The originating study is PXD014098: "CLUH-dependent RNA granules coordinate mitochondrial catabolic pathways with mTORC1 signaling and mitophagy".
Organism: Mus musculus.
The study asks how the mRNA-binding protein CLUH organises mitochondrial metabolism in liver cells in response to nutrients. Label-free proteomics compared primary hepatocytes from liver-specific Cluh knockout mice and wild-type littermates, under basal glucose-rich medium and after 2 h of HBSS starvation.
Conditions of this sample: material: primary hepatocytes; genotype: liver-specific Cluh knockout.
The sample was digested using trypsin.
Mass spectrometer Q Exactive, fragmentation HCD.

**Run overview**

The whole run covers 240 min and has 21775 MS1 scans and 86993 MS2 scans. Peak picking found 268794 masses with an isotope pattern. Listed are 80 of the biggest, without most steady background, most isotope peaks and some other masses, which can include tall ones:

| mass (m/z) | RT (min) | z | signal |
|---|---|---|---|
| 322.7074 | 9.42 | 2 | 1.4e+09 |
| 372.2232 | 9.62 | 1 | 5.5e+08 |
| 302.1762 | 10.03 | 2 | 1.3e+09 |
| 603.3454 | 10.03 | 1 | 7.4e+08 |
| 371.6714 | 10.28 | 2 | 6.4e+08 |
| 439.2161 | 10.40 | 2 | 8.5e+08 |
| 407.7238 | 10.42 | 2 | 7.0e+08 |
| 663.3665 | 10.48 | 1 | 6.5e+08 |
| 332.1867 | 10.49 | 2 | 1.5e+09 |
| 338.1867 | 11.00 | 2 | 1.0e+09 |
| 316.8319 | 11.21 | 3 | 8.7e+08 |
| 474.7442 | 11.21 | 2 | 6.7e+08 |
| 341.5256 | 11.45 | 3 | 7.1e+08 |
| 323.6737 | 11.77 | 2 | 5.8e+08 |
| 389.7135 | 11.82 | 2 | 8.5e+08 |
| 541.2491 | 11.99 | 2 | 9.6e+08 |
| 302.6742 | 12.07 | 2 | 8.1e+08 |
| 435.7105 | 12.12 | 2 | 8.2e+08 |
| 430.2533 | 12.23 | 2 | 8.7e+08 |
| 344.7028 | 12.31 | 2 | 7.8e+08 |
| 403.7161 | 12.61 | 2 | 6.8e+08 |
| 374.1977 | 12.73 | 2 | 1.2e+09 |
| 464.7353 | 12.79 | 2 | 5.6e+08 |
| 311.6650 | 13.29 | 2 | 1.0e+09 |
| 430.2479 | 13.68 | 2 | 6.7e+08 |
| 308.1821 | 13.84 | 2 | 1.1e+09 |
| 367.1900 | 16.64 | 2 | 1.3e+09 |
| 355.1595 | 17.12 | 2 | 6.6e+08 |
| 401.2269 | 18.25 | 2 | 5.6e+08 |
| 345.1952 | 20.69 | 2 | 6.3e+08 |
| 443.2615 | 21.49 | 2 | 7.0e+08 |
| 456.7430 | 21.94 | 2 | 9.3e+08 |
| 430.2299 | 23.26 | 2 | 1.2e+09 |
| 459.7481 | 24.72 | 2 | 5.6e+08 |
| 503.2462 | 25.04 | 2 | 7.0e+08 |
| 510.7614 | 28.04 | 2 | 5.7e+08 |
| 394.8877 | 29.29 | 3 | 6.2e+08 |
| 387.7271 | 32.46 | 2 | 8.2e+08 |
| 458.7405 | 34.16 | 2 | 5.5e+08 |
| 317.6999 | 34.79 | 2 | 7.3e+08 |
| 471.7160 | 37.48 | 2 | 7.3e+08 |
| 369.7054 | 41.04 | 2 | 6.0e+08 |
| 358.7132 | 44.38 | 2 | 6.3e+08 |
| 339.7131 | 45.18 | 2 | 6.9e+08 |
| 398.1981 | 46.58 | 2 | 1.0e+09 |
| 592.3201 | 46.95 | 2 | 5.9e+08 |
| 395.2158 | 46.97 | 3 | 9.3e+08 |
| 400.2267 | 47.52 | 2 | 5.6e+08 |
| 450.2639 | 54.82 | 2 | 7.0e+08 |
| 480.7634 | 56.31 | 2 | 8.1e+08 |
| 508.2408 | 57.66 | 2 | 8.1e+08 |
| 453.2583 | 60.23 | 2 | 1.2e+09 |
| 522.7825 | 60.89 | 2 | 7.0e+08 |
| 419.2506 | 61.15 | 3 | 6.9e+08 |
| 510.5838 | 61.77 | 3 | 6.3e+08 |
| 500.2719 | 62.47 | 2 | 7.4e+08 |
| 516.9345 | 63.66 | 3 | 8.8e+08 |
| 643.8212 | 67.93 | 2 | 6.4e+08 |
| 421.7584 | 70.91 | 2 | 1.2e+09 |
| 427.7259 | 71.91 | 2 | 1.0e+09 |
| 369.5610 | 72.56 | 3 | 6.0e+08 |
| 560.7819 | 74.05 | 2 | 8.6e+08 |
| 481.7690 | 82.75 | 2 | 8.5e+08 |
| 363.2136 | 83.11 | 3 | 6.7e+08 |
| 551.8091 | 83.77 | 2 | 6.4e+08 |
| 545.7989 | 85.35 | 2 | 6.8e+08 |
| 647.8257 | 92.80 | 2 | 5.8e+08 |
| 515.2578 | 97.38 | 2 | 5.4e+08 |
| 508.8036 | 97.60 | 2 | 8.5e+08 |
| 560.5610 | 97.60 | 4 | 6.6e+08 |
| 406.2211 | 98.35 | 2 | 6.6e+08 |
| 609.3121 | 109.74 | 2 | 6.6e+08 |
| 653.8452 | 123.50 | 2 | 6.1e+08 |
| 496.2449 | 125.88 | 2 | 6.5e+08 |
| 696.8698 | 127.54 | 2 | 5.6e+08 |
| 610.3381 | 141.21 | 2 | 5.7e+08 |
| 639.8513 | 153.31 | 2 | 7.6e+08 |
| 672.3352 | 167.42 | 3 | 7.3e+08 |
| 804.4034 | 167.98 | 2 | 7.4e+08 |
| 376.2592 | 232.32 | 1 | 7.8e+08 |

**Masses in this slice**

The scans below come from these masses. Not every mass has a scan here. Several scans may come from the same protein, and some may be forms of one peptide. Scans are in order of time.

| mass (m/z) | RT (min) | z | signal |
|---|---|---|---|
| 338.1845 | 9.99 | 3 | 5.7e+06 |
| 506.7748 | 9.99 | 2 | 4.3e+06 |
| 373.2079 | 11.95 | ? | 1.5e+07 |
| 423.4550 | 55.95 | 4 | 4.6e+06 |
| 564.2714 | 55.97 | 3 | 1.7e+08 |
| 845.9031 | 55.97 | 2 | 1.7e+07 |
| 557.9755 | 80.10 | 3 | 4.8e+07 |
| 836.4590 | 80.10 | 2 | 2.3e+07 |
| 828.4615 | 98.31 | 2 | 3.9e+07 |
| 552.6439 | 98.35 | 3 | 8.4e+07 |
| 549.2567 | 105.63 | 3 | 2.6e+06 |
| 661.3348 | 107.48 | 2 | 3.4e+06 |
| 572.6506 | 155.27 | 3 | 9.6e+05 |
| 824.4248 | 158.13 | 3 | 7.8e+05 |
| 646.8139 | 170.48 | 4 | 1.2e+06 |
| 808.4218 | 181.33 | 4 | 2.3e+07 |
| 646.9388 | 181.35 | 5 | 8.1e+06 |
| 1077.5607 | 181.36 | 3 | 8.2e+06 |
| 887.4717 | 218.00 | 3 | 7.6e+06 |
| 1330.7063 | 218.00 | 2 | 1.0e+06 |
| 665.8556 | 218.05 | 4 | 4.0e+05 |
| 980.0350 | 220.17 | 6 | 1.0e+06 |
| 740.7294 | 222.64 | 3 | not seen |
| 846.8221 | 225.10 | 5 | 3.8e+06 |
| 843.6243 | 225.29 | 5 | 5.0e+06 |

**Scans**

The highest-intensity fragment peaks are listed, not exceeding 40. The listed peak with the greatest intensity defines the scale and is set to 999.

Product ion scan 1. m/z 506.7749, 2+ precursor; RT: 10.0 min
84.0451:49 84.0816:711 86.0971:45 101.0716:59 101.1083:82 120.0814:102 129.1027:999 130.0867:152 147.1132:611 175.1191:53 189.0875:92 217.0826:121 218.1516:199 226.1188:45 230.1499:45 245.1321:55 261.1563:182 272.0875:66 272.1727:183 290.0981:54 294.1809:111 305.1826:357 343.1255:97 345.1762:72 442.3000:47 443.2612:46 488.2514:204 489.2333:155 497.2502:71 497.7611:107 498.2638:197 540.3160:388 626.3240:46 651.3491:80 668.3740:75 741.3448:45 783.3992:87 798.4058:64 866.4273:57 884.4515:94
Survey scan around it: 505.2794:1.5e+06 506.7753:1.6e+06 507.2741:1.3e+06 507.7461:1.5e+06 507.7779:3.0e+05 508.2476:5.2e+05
Best hit: KTDQPPQAK
How sure: very strong
Not ruled out: none
Source protein: Heat shock 70 kDa protein 4 (Hspa4, Q61316)
Peaks accounted for:
84.05 Q-17 immonium
84.08 K-17 immonium
101.07 Q immonium
101.11 a1
129.10 y1-18
130.09 y1-17
147.11 y1
218.15 y2
230.15 b2
345.18 b3
443.26 y4
498.26 precursor-17^2
540.32 y5
651.35 y6-17
668.37 y6
783.40 y7
866.43 b8
884.45 y8

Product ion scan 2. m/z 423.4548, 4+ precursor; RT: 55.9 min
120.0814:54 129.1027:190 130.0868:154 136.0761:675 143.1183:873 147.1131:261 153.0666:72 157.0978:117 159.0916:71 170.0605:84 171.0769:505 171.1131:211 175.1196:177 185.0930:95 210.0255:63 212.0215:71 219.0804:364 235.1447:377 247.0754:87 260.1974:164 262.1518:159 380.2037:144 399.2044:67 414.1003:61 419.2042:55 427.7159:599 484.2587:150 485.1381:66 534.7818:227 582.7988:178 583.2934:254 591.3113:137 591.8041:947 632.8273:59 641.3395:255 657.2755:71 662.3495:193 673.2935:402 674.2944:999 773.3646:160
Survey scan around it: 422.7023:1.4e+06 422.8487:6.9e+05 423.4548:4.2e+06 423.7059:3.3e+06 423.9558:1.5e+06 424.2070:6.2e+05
Best hit: DMYVNTIGHREAER
How sure: very strong
Not ruled out: none
Source protein: Enoyl-CoA delta isomerase 1, mitochondrial (Eci1, P42125)
Peaks accounted for:
136.08 Y immonium
143.12 IG-28 internal
171.11 IG internal
175.12 y1
219.08 a2
247.08 b2
399.20 y6^2
427.72 y7^2
484.26 y8^2
534.78 y9^2
582.80 y10-18^2
583.29 y10-17^2
591.80 y10^2
632.83 y11-17^2
641.34 y11^2

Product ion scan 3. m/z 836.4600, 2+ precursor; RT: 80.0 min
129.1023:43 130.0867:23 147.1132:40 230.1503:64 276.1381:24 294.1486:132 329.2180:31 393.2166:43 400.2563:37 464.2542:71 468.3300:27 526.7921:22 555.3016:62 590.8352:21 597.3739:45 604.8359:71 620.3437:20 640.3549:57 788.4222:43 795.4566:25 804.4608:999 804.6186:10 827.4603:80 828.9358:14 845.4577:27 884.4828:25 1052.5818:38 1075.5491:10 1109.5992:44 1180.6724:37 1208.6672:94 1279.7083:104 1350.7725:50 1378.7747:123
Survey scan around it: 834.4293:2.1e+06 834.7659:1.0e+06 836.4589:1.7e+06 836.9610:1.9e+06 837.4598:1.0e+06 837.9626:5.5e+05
Best hit: RVLVETEGPAGVAVM(+15.99)K
How sure: very strong
Not ruled out: none
Source protein: Enoyl-CoA delta isomerase 1, mitochondrial (Eci1, P42125)
Peaks accounted for:
129.10 y1-18
130.09 y1-17
147.11 y1
230.15 y2-64
276.14 y2-18
294.15 y2
329.22 y3-64
393.22 y3
400.26 y4-64
464.25 y4
468.33 b4
526.79 b10^2
555.30 b11^2
597.37 b5
604.84 b12^2
620.34 y6
640.35 b13^2
804.46 precursor-64^2
827.46 b7
845.46 y9
884.48 b8
1052.58 b10
1075.55 y11
1109.60 b11
1180.67 a12
1208.67 b12
1279.71 b13
1350.77 a14
1378.77 b14

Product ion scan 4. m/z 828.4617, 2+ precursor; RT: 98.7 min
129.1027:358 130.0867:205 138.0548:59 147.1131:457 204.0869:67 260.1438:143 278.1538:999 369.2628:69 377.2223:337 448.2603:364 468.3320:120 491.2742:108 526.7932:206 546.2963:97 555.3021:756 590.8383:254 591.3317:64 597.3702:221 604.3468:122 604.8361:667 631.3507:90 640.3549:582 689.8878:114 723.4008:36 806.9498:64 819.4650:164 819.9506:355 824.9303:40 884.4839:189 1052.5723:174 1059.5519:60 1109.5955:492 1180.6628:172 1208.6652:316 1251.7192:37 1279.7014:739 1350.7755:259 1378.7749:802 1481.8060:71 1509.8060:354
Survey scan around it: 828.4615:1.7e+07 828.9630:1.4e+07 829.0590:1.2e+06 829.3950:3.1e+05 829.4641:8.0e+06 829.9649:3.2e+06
Compared with scan 3, this peptide measures about 16.00 Da lighter. Shared peaks include scan 3's b11, b11^2, b12, b12^2, b13, b13^2, b14 and y1. Shifted by that mass: scan 3's y2 to 278.15, y3 to 377.22, y4 to 448.26, y6 to 604.35, y11 to 1059.55.
Best hit: RVLVETEGPAGVAVMK
How sure: very strong
Not ruled out: none
Source protein: Enoyl-CoA delta isomerase 1, mitochondrial (Eci1, P42125)
Peaks accounted for:
129.10 y1-18
130.09 y1-17
147.11 y1
260.14 y2-18
278.15 y2
369.26 b3
377.22 y3
448.26 y4
468.33 b4
491.27 b9^2
526.79 b10^2
546.30 b11-18^2
555.30 b11^2
597.37 b5
604.35 y6
604.84 b12^2
631.35 b13-18^2
640.35 b13^2
689.89 b14^2
819.47 precursor-18^2
819.95 precursor-17^2
884.48 b8
1052.57 b10
1059.55 y11
1109.60 b11
1180.66 a12
1208.67 b12
1279.70 b13
1350.78 a14
1378.77 b14
1481.81 y15-18
1509.81 b15

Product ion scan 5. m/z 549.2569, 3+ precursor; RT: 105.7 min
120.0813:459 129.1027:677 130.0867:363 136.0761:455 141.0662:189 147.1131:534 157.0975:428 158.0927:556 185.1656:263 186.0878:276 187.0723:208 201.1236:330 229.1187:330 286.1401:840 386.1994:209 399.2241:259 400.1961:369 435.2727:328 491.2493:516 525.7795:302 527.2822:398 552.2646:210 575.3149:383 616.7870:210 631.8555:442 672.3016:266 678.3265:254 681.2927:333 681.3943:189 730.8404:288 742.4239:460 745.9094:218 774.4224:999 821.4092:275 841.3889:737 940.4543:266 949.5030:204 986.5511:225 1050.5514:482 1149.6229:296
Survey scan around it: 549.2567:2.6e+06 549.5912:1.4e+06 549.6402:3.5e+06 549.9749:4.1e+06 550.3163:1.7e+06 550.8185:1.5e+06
Best hit: NAVEEYVYEMRDK
How sure: very strong
Not ruled out: none
Source protein: Heat shock 70 kDa protein 4 (Hspa4, Q61316)
Peaks accounted for:
129.10 y1-18
130.09 y1-17
136.08 Y immonium
147.11 y1
158.09 a2
186.09 b2
552.26 y8^2
616.79 y9^2
672.30 y10-18^2
678.33 y5
730.84 y11^2
841.39 y6
940.45 y7

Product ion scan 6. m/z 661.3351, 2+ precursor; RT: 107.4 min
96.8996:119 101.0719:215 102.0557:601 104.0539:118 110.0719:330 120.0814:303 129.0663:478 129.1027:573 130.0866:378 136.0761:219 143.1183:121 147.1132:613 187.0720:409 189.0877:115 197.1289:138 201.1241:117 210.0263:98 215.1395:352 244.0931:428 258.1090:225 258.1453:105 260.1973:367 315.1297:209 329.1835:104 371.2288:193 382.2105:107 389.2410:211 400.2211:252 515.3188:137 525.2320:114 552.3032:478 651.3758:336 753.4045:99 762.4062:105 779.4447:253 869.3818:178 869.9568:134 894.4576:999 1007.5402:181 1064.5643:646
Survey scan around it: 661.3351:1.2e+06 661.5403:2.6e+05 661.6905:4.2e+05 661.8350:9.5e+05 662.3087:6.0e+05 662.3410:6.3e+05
Best hit: AGEGLDQVYELK
How sure: very strong
Not ruled out: none
Source protein: Carotenoid-cleaving dioxygenase, mitochondrial (Bco2, Q99NF1)
Peaks accounted for:
101.07 a2
102.06 E immonium
129.07 b2
129.10 y1-18
130.09 y1-17
136.08 Y immonium
147.11 y1
187.07 GE internal
244.09 DQ internal
258.11 b3
260.20 y2
315.13 b4
371.23 y3-18
389.24 y3
525.23 b6-18
552.30 y4
651.38 y5
762.41 y6-17
894.46 y7
1007.54 y8
1064.56 y9

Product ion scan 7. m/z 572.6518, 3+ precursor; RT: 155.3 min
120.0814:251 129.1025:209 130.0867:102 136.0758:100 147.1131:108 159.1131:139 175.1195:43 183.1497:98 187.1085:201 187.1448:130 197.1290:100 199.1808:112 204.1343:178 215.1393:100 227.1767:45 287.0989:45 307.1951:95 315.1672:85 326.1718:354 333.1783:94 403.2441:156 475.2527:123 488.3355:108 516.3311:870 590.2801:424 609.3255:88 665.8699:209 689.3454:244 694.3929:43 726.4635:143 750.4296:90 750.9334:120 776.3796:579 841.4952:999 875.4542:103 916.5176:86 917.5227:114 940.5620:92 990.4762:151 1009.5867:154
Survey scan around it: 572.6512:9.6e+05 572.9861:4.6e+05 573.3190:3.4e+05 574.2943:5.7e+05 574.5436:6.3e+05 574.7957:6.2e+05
Best hit: RFVLPLDVSVDAAEGK
How sure: very strong
Not ruled out: none
Source protein: Carotenoid-cleaving dioxygenase, mitochondrial (Bco2, Q99NF1)
Peaks accounted for:
120.08 F immonium
129.10 y1-18
130.09 y1-17
147.11 y1
187.11 y2-17
204.13 y2
307.20 b5^2
315.17 y3-18
326.17 PLD internal
333.18 y3
403.24 b3
475.25 y5
488.34 a4
516.33 b4
590.28 y6
689.35 y7
726.46 b6
776.38 y8
841.50 b7
875.45 y9
940.56 b8
990.48 y10
1009.59 b9-18

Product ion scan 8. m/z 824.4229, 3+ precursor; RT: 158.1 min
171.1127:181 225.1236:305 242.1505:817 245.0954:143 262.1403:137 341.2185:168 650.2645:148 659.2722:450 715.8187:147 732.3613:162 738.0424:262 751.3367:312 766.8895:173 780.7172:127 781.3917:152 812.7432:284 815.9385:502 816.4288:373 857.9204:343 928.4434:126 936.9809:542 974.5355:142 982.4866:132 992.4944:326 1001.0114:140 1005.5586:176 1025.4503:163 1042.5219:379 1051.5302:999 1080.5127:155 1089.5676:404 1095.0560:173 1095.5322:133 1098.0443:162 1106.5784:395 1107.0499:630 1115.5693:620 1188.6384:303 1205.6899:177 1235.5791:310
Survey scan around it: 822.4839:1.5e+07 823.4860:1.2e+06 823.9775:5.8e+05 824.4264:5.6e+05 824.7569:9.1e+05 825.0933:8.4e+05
Best hit: LQQTQNQVDEVVDIMRVNVDK
How sure: strong
Not ruled out: none
Source protein: Vesicle-associated membrane protein 3 (Vamp3, P63024)
Peaks accounted for:
225.12 b2-17
242.15 b2
262.14 y2
815.94 y14^2
936.98 y16^2
974.54 y8
992.49 y17-17^2
1001.01 y17^2
1042.52 y18-18^2
1051.53 y18^2
1089.57 y9
1107.05 y19-17^2
1115.57 y19^2
1188.64 y10

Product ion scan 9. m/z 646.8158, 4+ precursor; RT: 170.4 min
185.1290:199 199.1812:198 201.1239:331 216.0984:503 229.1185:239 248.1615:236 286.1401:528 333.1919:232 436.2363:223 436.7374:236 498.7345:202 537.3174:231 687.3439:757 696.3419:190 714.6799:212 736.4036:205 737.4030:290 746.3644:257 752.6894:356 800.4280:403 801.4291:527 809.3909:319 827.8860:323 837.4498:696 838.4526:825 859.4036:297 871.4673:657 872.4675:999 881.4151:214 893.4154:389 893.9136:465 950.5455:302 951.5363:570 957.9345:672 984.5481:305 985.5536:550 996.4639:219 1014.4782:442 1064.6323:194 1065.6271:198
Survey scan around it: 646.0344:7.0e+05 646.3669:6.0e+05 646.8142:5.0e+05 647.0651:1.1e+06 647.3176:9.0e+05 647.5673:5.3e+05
Best hit: SAGLDLLEMYGRNPAHYAEYWK
How sure: very strong
Not ruled out: none
Source protein: Enoyl-CoA delta isomerase 1, mitochondrial (Eci1, P42125)
Peaks accounted for:
216.10 b3
286.14 GLD internal
333.19 y2
498.73 y7^2
696.34 y5
746.36 y12^2
752.69 y18^3
809.39 y20^3
827.89 y13^2
859.40 y6
893.42 y14^2
893.91 y14^2 13C
957.93 y15^2
996.46 y7
1014.48 y16^2

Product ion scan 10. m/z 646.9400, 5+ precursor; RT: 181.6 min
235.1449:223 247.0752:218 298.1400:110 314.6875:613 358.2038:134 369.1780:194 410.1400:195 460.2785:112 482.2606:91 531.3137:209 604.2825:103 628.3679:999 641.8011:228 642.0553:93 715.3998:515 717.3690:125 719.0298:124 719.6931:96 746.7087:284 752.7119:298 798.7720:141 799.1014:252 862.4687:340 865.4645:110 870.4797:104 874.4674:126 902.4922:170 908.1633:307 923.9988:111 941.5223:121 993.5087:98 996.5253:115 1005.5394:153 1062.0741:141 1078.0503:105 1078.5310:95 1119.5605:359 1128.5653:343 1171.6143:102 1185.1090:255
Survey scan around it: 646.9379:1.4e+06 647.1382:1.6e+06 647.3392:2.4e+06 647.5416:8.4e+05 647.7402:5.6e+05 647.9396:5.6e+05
Best hit: DMYVNTIGHREAERALQLGTLFSPAEALK
How sure: strong
Not ruled out: none
Source protein: Enoyl-CoA delta isomerase 1, mitochondrial (Eci1, P42125)
Peaks accounted for:
247.08 b2
298.14 PAE internal
314.69 y6^2
358.20 y7^2
369.18 PAEA internal
410.14 b3
460.28 y4
482.26 PAEAL internal
531.31 y5
628.37 y6
715.40 y7
719.03 b19^3
752.71 b20^3
798.77 y22^3
799.10 y22^3 13C
862.47 y8
908.16 y25^3
1078.05 b19^2
1119.56 b20-18^2
1128.57 b20^2
1185.11 b21^2

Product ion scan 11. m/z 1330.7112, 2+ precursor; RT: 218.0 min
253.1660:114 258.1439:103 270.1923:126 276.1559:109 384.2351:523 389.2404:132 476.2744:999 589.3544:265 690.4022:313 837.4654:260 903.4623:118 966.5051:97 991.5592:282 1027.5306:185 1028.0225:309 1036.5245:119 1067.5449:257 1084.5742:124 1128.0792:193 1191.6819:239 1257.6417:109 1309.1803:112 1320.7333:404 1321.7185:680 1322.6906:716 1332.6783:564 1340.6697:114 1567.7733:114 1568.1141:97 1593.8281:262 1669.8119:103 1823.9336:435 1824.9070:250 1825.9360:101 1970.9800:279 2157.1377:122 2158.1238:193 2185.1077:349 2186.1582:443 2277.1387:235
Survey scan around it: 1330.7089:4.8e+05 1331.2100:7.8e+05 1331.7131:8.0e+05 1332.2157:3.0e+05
Best hit: LRNPPVNSLSLEC(+57.02)LTEFTISLEK
How sure: strong
Not ruled out: none
Source protein: Enoyl-CoA delta isomerase 1, mitochondrial (Eci1, P42125)
Peaks accounted for:
253.17 b2-17
258.14 y2-18
270.19 b2
276.16 y2
384.24 b3
389.24 y3
476.27 y4
589.35 y5
690.40 y6
837.47 y7
903.46 b16-18^2
966.51 y8
991.56 b9
1027.53 b18-18^2
1028.02 b18-17^2
1036.52 b18^2
1067.54 y9
1084.57 b19-17^2
1128.08 b20-17^2
1191.68 b11
1257.64 b22^2
1320.73 b12
1321.72 precursor-18^2
1322.69 y11-18
1340.67 y11
1593.83 b14
1669.81 y14
1823.93 b16
1970.98 b17
2157.14 a19
2158.12 a19 13C
2185.11 b19
2277.14 y20

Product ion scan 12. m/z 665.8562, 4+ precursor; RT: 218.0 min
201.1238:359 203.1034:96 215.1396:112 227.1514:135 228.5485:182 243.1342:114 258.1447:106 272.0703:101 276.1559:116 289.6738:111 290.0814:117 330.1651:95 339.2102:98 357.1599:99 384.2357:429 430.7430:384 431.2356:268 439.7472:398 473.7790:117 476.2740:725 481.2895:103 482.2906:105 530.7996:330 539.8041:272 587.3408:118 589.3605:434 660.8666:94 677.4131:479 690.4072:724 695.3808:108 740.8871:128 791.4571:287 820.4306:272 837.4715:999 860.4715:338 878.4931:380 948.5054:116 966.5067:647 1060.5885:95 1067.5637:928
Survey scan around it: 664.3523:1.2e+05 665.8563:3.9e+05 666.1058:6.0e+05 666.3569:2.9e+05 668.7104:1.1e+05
The same neutral mass as scan 11, in a different charge state and at about the same time. Recurring here: that scan's b3, y2, y4, y5, y6, y7, y8 and y9.
Best hit: LRNPPVNSLSLEC(+57.02)LTEFTISLEK
How sure: very strong
Not ruled out: none
Source protein: Enoyl-CoA delta isomerase 1, mitochondrial (Eci1, P42125)
Peaks accounted for:
201.12 SL internal
215.14 LT internal
243.13 LE internal
258.14 y2-18
272.07 EC(+57.02)-18 internal
276.16 y2
289.67 b5^2
290.08 EC(+57.02) internal
330.17 SLE internal
339.21 b6^2
384.24 b3
430.74 b8-18^2
431.24 b8-17^2
439.75 b8^2
476.27 y4
481.29 b4
530.80 b10-18^2
539.80 b10^2
587.34 b11-18^2
589.36 y5
660.87 b12^2
677.41 b6
690.41 y6
740.89 b13^2
791.46 b7
837.47 y7
860.47 b8-18
878.49 b8
948.51 y8-18
966.51 y8
1060.59 b10-18
1067.56 y9

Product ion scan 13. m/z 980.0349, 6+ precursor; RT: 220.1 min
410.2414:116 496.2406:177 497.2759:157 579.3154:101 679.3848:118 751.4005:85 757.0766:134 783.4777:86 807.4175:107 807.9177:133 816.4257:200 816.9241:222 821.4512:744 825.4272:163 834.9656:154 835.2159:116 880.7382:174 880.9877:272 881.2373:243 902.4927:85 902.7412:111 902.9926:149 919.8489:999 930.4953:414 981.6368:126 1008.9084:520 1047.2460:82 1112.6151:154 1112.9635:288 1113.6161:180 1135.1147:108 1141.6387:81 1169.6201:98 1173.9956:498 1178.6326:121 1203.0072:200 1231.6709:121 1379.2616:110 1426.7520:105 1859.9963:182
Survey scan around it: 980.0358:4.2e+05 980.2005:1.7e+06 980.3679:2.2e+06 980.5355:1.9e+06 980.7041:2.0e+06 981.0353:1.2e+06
Best hit: no confident match

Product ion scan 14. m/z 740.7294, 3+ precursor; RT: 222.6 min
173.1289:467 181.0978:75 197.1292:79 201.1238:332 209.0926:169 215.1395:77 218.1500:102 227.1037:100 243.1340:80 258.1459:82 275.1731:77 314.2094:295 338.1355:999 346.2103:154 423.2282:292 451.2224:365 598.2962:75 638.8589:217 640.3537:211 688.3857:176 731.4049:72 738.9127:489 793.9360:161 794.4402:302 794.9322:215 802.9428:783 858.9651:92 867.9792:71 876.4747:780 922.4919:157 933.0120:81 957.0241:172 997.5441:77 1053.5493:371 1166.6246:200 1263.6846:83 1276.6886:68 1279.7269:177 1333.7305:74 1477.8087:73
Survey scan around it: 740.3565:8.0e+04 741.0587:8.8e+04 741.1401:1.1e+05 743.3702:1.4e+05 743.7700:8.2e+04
Best hit: EPELFQTVAEGLRQLYAQK
How sure: very strong
Not ruled out: none
Source protein: EH domain-containing protein 1 (Ehd1, Q9WVK4)
Peaks accounted for:
173.13 TV-28 internal
201.12 TV internal
209.09 b2-18
215.14 EL-28 internal
227.10 b2
243.13 EL internal
258.15 y2-17
275.17 y2
338.14 b3-18
346.21 y3
451.22 b4-18
598.30 b5-18
638.86 y11^2
688.39 y12^2
738.91 y13^2
793.94 y14-18^2
794.44 y14-17^2
802.94 y14^2
867.98 y15-17^2
876.47 y15^2
933.01 y16^2
997.54 y17^2
1276.69 y11

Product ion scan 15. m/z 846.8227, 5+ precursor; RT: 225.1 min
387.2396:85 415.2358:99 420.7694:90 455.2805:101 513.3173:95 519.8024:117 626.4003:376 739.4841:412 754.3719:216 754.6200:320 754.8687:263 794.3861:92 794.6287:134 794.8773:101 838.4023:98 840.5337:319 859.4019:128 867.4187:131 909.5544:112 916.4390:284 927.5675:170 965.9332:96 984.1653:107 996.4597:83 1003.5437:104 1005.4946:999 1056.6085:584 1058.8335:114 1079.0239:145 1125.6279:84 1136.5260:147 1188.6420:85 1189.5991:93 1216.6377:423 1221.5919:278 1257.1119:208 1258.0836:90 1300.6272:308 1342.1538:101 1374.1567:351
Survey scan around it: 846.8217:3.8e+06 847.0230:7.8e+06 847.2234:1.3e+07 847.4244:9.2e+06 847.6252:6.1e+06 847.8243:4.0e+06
Best hit: SIRGVILTSEC(+57.02)PGIFSAGLDLLEM(+15.99)YGRNPAHYAEYWK
How sure: strong
Not ruled out: none
Source protein: Enoyl-CoA delta isomerase 1, mitochondrial (Eci1, P42125)
Peaks accounted for:
415.24 PGIF internal
420.77 b8^2
455.28 b9-18^2
513.32 b5
519.80 b10-18^2
626.40 b6
739.48 b7
838.40 y21^3
840.53 b8
859.40 y6
867.42 y22^3
909.55 b9-18
916.44 y23^3
927.57 b9
965.93 y15^2
996.46 y7
1005.49 y26^3
1056.61 b10
1058.83 y27^3
1079.02 y17^2
1136.53 y18^2
1188.64 a11
1216.64 b11
1221.59 y20^2
1257.11 y21^2
1300.63 y22^2
1342.15 y23-64^2
1374.16 y23^2

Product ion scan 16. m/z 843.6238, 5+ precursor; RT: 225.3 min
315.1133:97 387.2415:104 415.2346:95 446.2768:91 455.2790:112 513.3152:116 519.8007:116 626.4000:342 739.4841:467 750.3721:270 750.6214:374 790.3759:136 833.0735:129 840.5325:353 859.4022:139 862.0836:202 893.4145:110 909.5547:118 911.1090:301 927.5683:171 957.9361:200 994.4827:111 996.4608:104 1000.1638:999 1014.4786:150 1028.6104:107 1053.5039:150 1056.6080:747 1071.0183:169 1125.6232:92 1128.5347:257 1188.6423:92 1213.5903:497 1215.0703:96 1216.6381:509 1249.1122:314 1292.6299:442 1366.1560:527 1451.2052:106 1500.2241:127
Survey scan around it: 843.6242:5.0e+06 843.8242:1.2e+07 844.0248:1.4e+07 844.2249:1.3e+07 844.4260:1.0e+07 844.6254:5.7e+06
Compared with scan 15, the neutral mass is about 15.99 Da lighter. Recurring here: that scan's b6, b7, b8, b9, b10, b11, y6 and y7. Shifted by that mass, divided by the ion's charge: that scan's y15^2 to 957.94, y17^2 to 1071.02, y18^2 to 1128.53, y20^2 to 1213.59, y21^2 to 1249.11.
Best hit: SIRGVILTSEC(+57.02)PGIFSAGLDLLEMYGRNPAHYAEYWK
How sure: very strong
Not ruled out: none
Source protein: Enoyl-CoA delta isomerase 1, mitochondrial (Eci1, P42125)
Peaks accounted for:
315.11 C(+57.02)PG internal
415.23 PGIF internal
455.28 b9-18^2
513.32 b5
519.80 b10-18^2
626.40 b6
739.48 b7
833.07 y21^3
840.53 b8
859.40 y6
862.08 y22^3
893.41 y14^2
909.55 b9-18
911.11 y23^3
927.57 b9
957.94 y15^2
996.46 y7
1000.16 y26^3
1014.48 y16^2
1028.61 a10
1053.50 y27^3
1056.61 b10
1071.02 y17^2
1128.53 y18^2
1188.64 a11
1213.59 y20^2
1216.64 b11
1249.11 y21^2
1292.63 y22^2
1366.16 y23^2
1451.21 y25^2

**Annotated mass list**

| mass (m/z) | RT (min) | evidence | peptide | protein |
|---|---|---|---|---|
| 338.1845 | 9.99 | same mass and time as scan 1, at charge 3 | KTDQPPQAK | Hspa4 |
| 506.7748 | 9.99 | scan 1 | KTDQPPQAK | Hspa4 |
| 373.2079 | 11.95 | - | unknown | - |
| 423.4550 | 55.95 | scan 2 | DMYVNTIGHREAER | Eci1 |
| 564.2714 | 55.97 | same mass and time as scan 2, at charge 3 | DMYVNTIGHREAER | Eci1 |
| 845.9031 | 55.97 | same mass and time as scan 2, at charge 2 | DMYVNTIGHREAER | Eci1 |
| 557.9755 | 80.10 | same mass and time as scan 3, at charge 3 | RVLVETEGPAGVAVM(+15.99)K | Eci1 |
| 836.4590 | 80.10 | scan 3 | RVLVETEGPAGVAVM(+15.99)K | Eci1 |
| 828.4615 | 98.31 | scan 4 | RVLVETEGPAGVAVMK | Eci1 |
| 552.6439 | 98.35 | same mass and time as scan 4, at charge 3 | RVLVETEGPAGVAVMK | Eci1 |
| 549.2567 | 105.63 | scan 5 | NAVEEYVYEMRDK | Hspa4 |
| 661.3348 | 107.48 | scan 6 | AGEGLDQVYELK | Bco2 |
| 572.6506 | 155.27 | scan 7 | RFVLPLDVSVDAAEGK | Bco2 |
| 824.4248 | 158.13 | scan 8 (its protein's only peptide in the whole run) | LQQTQNQVDEVVDIMRVNVDK | Vamp3 (rests on one peptide) |
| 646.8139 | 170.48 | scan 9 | SAGLDLLEMYGRNPAHYAEYWK | Eci1 |
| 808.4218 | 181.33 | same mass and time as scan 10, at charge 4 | DMYVNTIGHREAERALQLGTLFSPAEALK | Eci1 |
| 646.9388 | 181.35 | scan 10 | DMYVNTIGHREAERALQLGTLFSPAEALK | Eci1 |
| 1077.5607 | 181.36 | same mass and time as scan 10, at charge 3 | DMYVNTIGHREAERALQLGTLFSPAEALK | Eci1 |
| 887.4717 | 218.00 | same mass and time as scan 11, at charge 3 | LRNPPVNSLSLEC(+57.02)LTEFTISLEK | Eci1 |
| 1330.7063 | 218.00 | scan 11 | LRNPPVNSLSLEC(+57.02)LTEFTISLEK | Eci1 |
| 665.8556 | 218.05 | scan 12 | LRNPPVNSLSLEC(+57.02)LTEFTISLEK | Eci1 |
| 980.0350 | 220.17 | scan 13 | unknown | - |
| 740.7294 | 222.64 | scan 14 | EPELFQTVAEGLRQLYAQK | Ehd1 |
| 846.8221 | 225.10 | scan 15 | SIRGVILTSEC(+57.02)PGIFSAGLDLLEM(+15.99)YGRNPAHYAEYWK | Eci1 |
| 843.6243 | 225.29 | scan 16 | SIRGVILTSEC(+57.02)PGIFSAGLDLLEMYGRNPAHYAEYWK | Eci1 |

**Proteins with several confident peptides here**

- Scans 1 and 5: 2 peptides of Heat shock 70 kDa protein 4 (Hspa4, Q61316). These scans cover residues 562-570 and 620-632 of its 841 residues.
- Scans 2, 3, 4, 9, 10, 11, 12, 15 and 16: 6 peptides of Enoyl-CoA delta isomerase 1, mitochondrial (Eci1, P42125). These scans cover residues 33-71, 77-113 and 178-206 of its 289 residues.
- Scans 6 and 7: 2 peptides of Carotenoid-cleaving dioxygenase, mitochondrial (Bco2, Q99NF1). These scans cover residues 345-356 and 363-378 of its 532 residues.